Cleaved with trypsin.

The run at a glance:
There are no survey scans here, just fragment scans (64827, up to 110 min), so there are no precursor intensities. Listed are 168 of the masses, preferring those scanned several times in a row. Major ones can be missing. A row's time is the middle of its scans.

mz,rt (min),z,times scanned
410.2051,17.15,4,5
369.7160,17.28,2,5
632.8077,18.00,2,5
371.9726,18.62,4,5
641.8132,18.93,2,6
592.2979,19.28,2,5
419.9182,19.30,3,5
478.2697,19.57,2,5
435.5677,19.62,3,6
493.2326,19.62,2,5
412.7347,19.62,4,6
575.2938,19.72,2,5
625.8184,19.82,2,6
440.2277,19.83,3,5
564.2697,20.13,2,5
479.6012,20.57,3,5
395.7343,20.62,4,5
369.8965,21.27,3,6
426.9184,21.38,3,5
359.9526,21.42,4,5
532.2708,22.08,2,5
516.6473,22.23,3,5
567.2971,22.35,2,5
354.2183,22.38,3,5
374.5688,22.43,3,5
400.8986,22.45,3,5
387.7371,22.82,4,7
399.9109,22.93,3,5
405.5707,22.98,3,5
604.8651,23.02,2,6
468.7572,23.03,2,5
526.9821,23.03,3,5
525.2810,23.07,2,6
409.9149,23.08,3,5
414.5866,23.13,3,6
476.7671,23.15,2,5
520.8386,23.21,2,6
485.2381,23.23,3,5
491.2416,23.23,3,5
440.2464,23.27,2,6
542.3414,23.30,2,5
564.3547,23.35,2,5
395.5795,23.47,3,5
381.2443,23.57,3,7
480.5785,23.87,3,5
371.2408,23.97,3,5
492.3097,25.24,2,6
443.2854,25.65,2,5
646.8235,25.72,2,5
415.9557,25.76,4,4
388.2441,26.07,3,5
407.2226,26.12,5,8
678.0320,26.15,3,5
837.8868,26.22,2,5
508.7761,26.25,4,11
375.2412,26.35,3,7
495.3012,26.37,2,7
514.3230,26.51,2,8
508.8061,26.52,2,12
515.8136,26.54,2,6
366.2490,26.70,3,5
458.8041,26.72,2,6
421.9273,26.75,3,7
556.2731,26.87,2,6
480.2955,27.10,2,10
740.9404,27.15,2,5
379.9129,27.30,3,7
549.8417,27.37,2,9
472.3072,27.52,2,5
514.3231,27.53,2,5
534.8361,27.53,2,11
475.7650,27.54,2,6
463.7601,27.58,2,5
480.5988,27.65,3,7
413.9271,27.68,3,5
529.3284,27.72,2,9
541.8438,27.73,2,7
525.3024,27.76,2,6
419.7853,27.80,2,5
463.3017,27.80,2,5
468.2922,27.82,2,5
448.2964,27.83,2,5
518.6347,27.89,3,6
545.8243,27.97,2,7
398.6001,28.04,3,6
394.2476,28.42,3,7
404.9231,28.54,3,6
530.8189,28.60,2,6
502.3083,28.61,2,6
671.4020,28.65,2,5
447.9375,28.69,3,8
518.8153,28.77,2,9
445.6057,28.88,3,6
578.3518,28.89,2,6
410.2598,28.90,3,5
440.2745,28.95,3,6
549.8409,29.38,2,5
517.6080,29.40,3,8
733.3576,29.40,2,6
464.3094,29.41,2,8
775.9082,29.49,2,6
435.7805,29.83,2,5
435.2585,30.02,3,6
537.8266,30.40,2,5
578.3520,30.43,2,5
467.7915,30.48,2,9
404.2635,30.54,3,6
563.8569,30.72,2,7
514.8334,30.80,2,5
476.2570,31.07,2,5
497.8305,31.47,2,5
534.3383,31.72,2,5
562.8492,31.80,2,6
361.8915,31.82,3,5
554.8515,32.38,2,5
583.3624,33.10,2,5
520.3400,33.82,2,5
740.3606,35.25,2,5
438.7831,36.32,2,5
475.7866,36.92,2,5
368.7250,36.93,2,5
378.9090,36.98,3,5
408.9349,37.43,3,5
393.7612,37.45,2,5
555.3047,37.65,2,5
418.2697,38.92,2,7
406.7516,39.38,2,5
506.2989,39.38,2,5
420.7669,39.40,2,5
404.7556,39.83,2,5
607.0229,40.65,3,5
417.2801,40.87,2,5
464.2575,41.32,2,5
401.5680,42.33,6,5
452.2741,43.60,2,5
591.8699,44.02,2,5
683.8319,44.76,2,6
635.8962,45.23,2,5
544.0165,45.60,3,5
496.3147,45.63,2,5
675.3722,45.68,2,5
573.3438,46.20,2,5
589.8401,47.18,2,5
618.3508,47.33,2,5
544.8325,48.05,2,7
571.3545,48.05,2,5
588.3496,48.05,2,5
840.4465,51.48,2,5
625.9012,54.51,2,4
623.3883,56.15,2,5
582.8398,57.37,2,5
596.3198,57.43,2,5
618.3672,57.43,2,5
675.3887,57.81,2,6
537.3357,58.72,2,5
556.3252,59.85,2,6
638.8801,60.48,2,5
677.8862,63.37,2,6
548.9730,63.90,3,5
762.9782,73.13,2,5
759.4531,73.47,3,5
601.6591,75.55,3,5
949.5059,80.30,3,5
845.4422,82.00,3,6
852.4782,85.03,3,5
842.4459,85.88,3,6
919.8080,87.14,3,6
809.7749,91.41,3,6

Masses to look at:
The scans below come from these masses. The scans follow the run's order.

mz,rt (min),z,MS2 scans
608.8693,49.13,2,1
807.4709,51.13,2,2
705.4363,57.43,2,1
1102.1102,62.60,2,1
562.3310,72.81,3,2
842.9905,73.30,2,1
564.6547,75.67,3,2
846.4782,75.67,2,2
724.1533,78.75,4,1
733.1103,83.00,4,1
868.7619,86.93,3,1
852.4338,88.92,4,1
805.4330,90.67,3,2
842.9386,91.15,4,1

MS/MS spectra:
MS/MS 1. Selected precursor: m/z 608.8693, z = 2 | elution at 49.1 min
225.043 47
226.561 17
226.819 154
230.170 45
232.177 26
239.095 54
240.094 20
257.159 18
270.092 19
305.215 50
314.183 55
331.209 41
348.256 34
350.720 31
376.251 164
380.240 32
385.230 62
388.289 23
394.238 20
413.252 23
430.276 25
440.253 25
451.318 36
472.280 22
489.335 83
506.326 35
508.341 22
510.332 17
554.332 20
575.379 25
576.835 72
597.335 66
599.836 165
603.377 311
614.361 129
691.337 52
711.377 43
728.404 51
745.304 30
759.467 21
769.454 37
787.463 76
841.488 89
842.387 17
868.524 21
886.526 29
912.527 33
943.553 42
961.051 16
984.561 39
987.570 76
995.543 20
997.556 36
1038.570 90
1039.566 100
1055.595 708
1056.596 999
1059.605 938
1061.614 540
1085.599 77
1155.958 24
Assigned peaks: 257.159 y2-17, 305.215 whole tag, 314.183 y3-17, 331.209 y3, 348.256 a1, 376.251 b1, 413.252 y4-17, 430.276 y4, 440.253 int PSVGV, 489.335 b2, 575.379 a3, 597.335 y6-17, 603.377 b3, 614.361 y6, 711.377 y7-17, 728.404 y7, 759.467 a5, 769.454 b5-18, 787.463 b5, 841.488 y8, 868.524 b6-18, 886.526 b6, 943.553 b7
Leading candidate: (+304.21)-ALNPSVGVR (confidence 0.99)

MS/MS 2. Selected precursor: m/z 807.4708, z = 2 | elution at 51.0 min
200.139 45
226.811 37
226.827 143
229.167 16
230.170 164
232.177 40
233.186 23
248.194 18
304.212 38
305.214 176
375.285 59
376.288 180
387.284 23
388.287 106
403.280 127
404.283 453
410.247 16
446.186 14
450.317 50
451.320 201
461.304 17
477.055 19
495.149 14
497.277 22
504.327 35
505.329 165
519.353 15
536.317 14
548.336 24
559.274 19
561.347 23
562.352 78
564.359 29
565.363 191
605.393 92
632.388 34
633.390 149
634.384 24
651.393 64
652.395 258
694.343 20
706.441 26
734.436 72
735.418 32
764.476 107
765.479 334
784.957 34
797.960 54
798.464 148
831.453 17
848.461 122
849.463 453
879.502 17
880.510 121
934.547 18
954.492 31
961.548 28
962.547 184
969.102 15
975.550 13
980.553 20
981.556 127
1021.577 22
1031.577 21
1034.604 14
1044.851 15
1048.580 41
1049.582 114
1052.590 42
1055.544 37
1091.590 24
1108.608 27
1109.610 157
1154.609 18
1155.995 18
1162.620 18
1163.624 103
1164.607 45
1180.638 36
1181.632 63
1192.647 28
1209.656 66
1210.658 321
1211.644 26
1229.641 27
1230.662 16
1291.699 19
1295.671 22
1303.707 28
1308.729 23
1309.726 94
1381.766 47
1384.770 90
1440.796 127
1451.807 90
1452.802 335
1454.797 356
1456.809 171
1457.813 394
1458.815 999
Assigned peaks: 305.214 whole tag, 376.288 a1, 404.283 b1, 451.320 y1, 505.329 b2, 548.336 y2-17, 562.352 b3, 565.363 y2, 605.393 a4, 633.390 b4, 634.384 y3-18, 652.395 y3, 706.441 a5, 734.436 b5, 765.479 y4, 798.464 precursor-18^2, 831.453 b6-18, 849.463 b6, 880.510 y5, 934.547 a7, 962.547 b7, 981.556 y6, 1031.577 b8-18, 1049.582 b8, 1052.590 y7, 1109.610 y8, 1163.624 b9, 1192.647 y9-18, 1210.658 y9
Leading candidate: (+304.21)-VTGATDLSNK(+304.21) (confidence 0.99)

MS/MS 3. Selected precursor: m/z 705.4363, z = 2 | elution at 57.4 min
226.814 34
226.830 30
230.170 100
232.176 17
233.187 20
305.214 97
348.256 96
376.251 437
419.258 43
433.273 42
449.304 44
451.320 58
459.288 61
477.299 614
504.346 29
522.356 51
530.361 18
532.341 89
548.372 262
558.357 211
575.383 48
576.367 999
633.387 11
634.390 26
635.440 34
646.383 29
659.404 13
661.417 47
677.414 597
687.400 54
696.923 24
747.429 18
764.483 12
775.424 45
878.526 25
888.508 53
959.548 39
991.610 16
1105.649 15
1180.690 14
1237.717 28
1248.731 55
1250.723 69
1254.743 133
Assigned peaks: 305.214 whole tag, 419.258 b1, 451.320 y1, 504.346 a2, 522.356 y2, 532.341 b2, 635.440 y3, 646.383 b3, 696.923 precursor-17^2, 747.429 a4, 764.483 y4, 775.424 b4, 878.526 y5, 888.508 b5, 959.548 b6, 991.610 y6
Leading candidate: (+304.21)-NLNELAK(+304.21) (confidence 0.90)

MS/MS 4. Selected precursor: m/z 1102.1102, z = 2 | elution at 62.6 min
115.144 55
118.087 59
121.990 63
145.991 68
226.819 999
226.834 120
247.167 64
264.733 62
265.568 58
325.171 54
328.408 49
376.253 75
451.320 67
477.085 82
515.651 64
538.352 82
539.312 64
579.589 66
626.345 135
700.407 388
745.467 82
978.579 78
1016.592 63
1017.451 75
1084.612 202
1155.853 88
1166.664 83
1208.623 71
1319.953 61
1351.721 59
Assigned peaks: 376.253 b1, 451.320 y1, 538.352 y2, 539.312 b2, 626.345 b3, 978.579 y6, 1166.664 y8, 1208.623 b9-17
Leading candidate: (+304.21)-AYSPNSLSTPETLSK(+304.21) (confidence 0.99)

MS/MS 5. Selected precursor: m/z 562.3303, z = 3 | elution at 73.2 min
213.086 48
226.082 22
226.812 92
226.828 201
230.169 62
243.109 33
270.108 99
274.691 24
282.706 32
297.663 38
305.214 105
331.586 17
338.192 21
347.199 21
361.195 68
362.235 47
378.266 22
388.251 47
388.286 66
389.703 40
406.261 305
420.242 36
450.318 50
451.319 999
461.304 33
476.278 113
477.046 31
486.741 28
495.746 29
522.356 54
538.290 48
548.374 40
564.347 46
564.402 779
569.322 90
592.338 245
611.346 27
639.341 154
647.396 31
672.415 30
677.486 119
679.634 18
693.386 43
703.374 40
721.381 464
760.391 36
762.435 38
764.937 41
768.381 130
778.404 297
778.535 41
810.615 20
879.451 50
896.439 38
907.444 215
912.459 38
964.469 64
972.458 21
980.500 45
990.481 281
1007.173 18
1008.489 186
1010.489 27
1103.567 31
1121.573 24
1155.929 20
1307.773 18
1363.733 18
Assigned peaks: 282.706 y2^2, 305.214 whole tag, 378.266 a1, 406.261 b1, 451.319 y1, 564.347 a2, 564.402 y2, 592.338 b2, 677.486 y3, 693.386 a3, 703.374 b3-18, 721.381 b3, 760.391 b4-18, 778.404 b4, 778.535 y4, 879.451 a5, 907.444 b5, 980.500 a6, 990.481 b6-18, 1008.489 b6, 1103.567 b7-18, 1121.573 b7
Leading candidate: (+304.21)-TWEGETLLK(+304.21) (confidence 0.99)

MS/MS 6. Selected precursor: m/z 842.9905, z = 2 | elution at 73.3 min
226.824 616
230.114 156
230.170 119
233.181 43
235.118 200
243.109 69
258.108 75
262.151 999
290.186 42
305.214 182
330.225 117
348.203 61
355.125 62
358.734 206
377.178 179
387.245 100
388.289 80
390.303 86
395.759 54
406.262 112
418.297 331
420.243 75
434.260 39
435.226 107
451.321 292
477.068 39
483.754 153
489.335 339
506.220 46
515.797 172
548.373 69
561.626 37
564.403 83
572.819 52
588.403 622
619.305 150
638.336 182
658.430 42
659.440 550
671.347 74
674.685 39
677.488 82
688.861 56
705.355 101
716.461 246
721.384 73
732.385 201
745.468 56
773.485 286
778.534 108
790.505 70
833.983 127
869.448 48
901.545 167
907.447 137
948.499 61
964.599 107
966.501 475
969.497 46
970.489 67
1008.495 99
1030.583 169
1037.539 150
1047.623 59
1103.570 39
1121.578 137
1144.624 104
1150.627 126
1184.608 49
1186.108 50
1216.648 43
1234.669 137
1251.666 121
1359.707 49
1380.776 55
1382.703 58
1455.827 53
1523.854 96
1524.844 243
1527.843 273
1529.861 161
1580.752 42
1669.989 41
Same neutral mass as scan 5, in a different charge state and at about the same time. Shared peaks include scan 5's b3, b5, b6, b7, y1, y2, y3 and y4.
Assigned peaks: 305.214 whole tag, 406.262 b1, 451.321 y1, 564.403 y2, 677.488 y3, 721.384 b3, 778.534 y4, 833.983 precursor-18^2, 907.447 b5, 964.599 y6, 1008.495 b6, 1103.570 b7-18, 1121.578 b7, 1216.648 b8-18, 1234.669 b8
Leading candidate: (+304.21)-TWEGETLLK(+304.21) (confidence 0.90)

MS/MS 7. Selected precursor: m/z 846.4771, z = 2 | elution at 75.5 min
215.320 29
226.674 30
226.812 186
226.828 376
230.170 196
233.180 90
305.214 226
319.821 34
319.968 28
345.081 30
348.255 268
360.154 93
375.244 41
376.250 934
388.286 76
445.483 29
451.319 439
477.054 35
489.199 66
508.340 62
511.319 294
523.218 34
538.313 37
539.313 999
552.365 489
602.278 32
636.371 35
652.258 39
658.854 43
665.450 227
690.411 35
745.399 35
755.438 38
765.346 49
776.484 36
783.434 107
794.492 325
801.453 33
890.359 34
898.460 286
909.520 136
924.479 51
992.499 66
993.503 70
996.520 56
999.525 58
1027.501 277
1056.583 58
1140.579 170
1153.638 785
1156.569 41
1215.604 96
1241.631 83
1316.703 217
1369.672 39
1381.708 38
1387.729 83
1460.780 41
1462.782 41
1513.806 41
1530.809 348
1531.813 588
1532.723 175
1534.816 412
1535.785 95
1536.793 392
Assigned peaks: 305.214 whole tag, 348.255 a1, 360.154 int PFD, 376.250 b1, 451.319 y1, 489.199 int PFDE, 511.319 a2, 523.218 int YPFD, 539.313 b2, 552.365 y2, 602.278 int PFDEL, 636.371 b3, 658.854 y8^2, 665.450 y3, 755.438 a4, 776.484 y4-18, 783.434 b4, 794.492 y4, 898.460 b5, 909.520 y5, 1027.501 b6, 1056.583 y6, 1140.579 b7, 1153.638 y7, 1241.631 b8, 1316.703 y8
Leading candidate: (+304.21)-AYPFDELTK(+304.21) (confidence 0.99)

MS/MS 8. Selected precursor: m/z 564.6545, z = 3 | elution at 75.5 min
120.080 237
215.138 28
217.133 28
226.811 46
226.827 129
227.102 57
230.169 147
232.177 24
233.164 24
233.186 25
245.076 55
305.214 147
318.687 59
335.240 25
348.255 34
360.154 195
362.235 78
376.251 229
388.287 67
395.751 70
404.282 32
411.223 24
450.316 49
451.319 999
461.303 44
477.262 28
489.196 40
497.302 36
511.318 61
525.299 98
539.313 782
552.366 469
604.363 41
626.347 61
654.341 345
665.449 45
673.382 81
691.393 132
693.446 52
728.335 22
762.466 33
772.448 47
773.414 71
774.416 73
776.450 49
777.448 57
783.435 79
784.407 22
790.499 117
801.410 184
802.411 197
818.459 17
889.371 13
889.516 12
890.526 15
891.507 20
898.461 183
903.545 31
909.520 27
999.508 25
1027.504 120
The same neutral mass as scan 7, in a different charge state and at about the same time. Recurring here: that scan's b2, b4, b5, b6, y1, y2, y3 and y5.
Assigned peaks: 120.080 F immonium, 215.138 int LT, 245.076 int DE, 305.214 whole tag, 348.255 a1, 360.154 int PFD, 376.251 b1, 451.319 y1, 489.196 int PFDE, 511.318 a2, 539.313 b2, 552.366 y2, 665.449 y3, 783.435 b4, 891.507 y5-18, 898.461 b5, 909.520 y5, 999.508 a6, 1027.504 b6
Leading candidate: (+304.21)-AYPFDELTK(+304.21) (confidence 0.99)

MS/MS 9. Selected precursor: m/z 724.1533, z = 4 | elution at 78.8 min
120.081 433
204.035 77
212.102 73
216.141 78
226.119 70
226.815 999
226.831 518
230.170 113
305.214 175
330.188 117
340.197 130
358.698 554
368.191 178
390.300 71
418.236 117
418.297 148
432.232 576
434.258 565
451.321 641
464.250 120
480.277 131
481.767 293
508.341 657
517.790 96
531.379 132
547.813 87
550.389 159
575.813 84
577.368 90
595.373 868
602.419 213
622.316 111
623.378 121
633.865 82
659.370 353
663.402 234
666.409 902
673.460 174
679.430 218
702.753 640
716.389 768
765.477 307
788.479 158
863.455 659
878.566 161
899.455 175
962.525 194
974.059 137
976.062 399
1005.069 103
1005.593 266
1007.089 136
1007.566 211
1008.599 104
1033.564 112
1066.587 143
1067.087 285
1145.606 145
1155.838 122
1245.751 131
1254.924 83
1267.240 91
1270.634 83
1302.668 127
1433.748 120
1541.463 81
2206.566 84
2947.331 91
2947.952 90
Assigned peaks: 120.081 F immonium, 212.102 int PN, 226.119 int PQ, 305.214 whole tag, 368.191 int PNGV, 434.258 b1, 451.321 y1, 508.341 y2, 577.368 y3-18, 595.373 y3, 623.378 y10^2, 659.370 b3, 666.409 y4, 716.389 b4, 765.477 y5, 863.455 b5, 878.566 y6, 962.525 b6, 1007.566 y18-17^2, 1033.564 b7, 1245.751 y10, 1302.668 b10-18, 1433.748 b11
Leading candidate: (+304.21)-EPQGFVADATINTPNGVLVASGK(+304.21) (confidence 0.99)

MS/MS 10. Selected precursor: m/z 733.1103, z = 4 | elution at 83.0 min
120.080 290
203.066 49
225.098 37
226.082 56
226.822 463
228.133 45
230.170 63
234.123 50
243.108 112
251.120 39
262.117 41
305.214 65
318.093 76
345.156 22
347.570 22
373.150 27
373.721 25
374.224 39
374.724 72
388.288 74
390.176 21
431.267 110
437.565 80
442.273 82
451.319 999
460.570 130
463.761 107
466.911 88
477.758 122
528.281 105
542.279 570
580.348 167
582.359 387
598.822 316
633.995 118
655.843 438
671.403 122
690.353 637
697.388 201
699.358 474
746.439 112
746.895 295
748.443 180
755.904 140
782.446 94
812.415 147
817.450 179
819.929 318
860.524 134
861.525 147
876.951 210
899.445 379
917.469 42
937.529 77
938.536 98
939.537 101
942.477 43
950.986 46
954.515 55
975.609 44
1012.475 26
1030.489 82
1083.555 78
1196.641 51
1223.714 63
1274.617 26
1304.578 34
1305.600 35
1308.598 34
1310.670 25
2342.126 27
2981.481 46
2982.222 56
Assigned peaks: 120.080 F immonium, 203.066 int SD, 228.133 int IN, 234.123 int NF-28, 243.108 int QN, 262.117 int NF, 305.214 whole tag, 318.093 int SDD, 390.176 int QNF, 437.565 b8^3, 442.273 b1, 451.319 y1, 477.758 b5^2, 542.279 b6^2, 582.359 y2, 598.822 b7^2, 633.995 b13^3, 655.843 b8^2, 690.353 b9-18^2, 697.388 y3, 699.358 b9^2, 746.895 b10-18^2, 755.904 b10^2, 812.415 y4, 817.450 b4, 819.929 b11^2, 876.951 b12^2, 899.445 y5, 954.515 b5, 1012.475 y6-18, 1030.489 y6, 1083.555 b6, 1196.641 b7, 1310.670 b8
Leading candidate: (+304.21)-HFIDHEINSIQNFMSDDMK(+304.21) (confidence 0.90)

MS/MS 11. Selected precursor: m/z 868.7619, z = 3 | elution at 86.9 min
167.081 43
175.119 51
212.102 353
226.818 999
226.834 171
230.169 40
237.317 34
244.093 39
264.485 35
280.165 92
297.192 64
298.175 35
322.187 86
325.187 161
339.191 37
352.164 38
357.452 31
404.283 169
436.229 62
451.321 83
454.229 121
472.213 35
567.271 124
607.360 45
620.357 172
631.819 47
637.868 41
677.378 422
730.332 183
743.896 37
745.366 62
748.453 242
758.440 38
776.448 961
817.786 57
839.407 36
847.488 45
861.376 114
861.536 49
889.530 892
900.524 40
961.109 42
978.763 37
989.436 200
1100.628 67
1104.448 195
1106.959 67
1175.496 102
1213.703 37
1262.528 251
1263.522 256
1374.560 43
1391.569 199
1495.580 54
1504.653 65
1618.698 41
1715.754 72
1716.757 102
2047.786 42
Assigned peaks: 175.119 y1, 212.102 int PN, 244.093 int DQ, 322.187 y2, 325.187 int LPN, 404.283 b1, 436.229 y3, 454.229 int PNIE, 567.271 y4, 620.357 b3, 677.378 b4, 730.332 y5, 748.453 a5, 758.440 b5-18, 776.448 b5, 861.376 y6, 861.536 a6, 889.530 b6, 989.436 y7, 1100.628 b8, 1175.496 y9, 1213.703 b9, 1262.528 y10, 1263.522 y10 isotope, 1391.569 y11, 1504.653 y12, 1618.698 y13, 1715.754 y14, 1716.757 y14 isotope
Leading candidate: (+304.21)-VTDGVLPNIESADQMYMNFR (confidence 0.99)

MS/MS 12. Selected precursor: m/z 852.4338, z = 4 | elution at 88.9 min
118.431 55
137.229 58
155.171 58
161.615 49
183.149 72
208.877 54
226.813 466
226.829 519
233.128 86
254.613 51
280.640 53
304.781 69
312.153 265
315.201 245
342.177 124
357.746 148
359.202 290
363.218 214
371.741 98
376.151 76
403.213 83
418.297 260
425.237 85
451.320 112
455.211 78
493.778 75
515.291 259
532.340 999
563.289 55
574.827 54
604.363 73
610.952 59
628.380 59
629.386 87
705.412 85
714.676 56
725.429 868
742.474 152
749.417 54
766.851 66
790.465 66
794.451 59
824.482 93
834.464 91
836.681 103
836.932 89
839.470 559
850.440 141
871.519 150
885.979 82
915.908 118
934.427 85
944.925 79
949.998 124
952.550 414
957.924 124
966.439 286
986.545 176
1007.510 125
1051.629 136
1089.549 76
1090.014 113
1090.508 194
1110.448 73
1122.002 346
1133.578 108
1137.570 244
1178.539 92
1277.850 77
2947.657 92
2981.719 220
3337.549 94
Assigned peaks: 312.153 int PVD, 342.177 y3-17, 359.202 y3, 363.218 y7^2, 376.151 int PYD, 418.297 b1, 425.237 int PVDI, 455.211 int PIED, 515.291 y5, 532.340 b2, 628.380 y6, 629.386 b3, 725.429 y7, 742.474 b4, 839.470 y8, 871.519 b5, 949.998 y18^2, 952.550 y9, 986.545 b6, 1007.510 y19^2, 1051.629 y10, 1133.578 b7, 1137.570 y21^2
Leading candidate: (+304.21)-INPIEDM(+15.99)PYDENGTPVDIVLNPLGVPSR plus a sodium ion in place of a proton (+21.982 Da), site not determined (confidence 0.90)

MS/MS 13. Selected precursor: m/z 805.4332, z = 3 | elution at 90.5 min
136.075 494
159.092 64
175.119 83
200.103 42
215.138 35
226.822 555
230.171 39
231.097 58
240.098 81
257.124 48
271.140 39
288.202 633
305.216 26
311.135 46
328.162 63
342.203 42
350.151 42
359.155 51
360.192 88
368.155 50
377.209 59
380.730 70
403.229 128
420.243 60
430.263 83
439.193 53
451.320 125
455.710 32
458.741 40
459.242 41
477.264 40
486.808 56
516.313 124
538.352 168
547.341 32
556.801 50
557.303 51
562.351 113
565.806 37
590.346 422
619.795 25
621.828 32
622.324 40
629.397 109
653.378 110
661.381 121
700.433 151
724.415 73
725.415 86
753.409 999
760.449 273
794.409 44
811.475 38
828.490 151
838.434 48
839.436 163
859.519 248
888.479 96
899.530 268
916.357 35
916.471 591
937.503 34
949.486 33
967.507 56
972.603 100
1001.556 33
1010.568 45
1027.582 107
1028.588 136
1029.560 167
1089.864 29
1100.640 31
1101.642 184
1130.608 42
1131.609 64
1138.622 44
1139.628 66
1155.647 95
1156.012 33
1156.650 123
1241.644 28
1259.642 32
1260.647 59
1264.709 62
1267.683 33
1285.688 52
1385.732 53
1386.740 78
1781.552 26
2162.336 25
Assigned peaks: 136.075 Y immonium, 175.119 y1, 200.103 int QA, 215.138 int LT, 231.097 int TE, 257.124 int QQ, 271.140 int AQA, 288.202 y2, 305.216 whole tag, 328.162 int QQA, 342.203 int ILD, 359.155 int TEQ, 403.229 y3, 420.243 b1, 477.264 b2, 516.313 y4, 562.351 a3, 590.346 b3, 629.397 y5, 700.433 y6, 725.415 a4, 753.409 b4, 828.490 y7, 888.479 a5, 899.530 y8, 916.471 b5, 1001.556 a6, 1010.568 y9-17, 1027.582 y9, 1028.588 y9 isotope, 1029.560 b6, 1130.608 b7, 1138.622 y10-17, 1155.647 y10, 1156.650 y10 isotope, 1241.644 b8-18, 1259.642 b8, 1385.732 y12, 1386.740 y12 isotope
Leading candidate: (+304.21)-DGLYYLTEQQAQAILDLR (confidence 0.99)

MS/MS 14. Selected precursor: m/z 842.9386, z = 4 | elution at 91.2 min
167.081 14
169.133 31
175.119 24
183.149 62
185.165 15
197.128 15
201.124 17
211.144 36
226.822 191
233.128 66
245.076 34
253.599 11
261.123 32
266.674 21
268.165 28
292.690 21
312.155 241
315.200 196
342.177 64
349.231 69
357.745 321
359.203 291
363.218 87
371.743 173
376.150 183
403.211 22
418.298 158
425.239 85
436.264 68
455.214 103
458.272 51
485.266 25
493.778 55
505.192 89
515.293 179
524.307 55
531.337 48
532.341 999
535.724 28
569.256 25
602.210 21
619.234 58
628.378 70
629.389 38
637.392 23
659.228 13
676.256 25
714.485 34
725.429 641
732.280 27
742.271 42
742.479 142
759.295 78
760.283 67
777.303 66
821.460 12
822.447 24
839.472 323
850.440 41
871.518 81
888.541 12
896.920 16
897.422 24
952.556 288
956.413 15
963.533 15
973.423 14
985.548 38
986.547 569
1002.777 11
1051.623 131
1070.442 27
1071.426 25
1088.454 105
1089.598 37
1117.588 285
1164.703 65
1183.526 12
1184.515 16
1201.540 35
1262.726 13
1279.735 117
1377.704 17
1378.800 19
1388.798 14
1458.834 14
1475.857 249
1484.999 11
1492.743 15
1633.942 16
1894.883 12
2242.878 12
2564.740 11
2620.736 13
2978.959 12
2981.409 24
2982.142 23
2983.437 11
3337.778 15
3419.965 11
Relative to scan 12, the neutral mass is about 37.98 Da lighter. The peaks in common include that scan's y3, y5, y6, y7, y7^2, y8, y9 and y10.
Assigned peaks: 169.133 int PV-28, 175.119 y1, 183.149 int PI-28, 197.128 int PV, 211.144 int PI, 233.128 int PY-28, 245.076 int ED, 261.123 int PY, 268.165 int PLG, 312.155 int PVD, 342.177 y3-17, 359.203 y3, 363.218 y7^2, 376.150 int PYD, 418.298 b1, 425.239 int PVDI, 455.214 int PIED, 458.272 y4, 505.192 int PYDE, 515.293 y5, 524.307 int PVDIV, 532.341 b2, 619.234 int PYDEN, 628.378 y6, 629.389 b3, 637.392 int PVDIVL, 676.256 int PYDENG, 714.485 a4, 725.429 y7, 742.479 b4, 821.460 y8-18, 822.447 y8-17, 839.472 y8, 871.518 b5, 952.556 y9, 986.547 b6, 1051.623 y10, 1089.598 a7, 1117.588 b7, 1164.703 y11, 1279.735 y12, 1377.704 b9, 1378.800 y13, 1458.834 y14-17, 1475.857 y14, 1492.743 b10
Leading candidate: (+304.21)-INPIEDMPYDENGTPVDIVLNPLGVPSR (confidence 0.99)

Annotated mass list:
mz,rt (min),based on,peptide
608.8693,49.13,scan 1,(+304.21)-ALNPSVGVR
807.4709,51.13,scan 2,(+304.21)-VTGATDLSNK(+304.21)
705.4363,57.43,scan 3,(+304.21)-NLNELAK(+304.21)
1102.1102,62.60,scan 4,(+304.21)-AYSPNSLSTPETLSK(+304.21)
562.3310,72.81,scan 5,(+304.21)-TWEGETLLK(+304.21)
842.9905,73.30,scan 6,(+304.21)-TWEGETLLK(+304.21)
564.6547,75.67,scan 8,(+304.21)-AYPFDELTK(+304.21)
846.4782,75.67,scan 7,(+304.21)-AYPFDELTK(+304.21)
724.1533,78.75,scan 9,(+304.21)-EPQGFVADATINTPNGVLVASGK(+304.21)
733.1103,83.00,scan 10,(+304.21)-HFIDHEINSIQNFMSDDMK(+304.21)
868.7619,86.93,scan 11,(+304.21)-VTDGVLPNIESADQMYMNFR
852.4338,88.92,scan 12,(+304.21)-INPIEDM(+15.99)PYDENGTPVDIVLNPLGVPSR + a sodium ion in place of a proton (+21.982 Da) (site open)
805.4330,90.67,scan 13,(+304.21)-DGLYYLTEQQAQAILDLR
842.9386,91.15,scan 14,(+304.21)-INPIEDMPYDENGTPVDIVLNPLGVPSR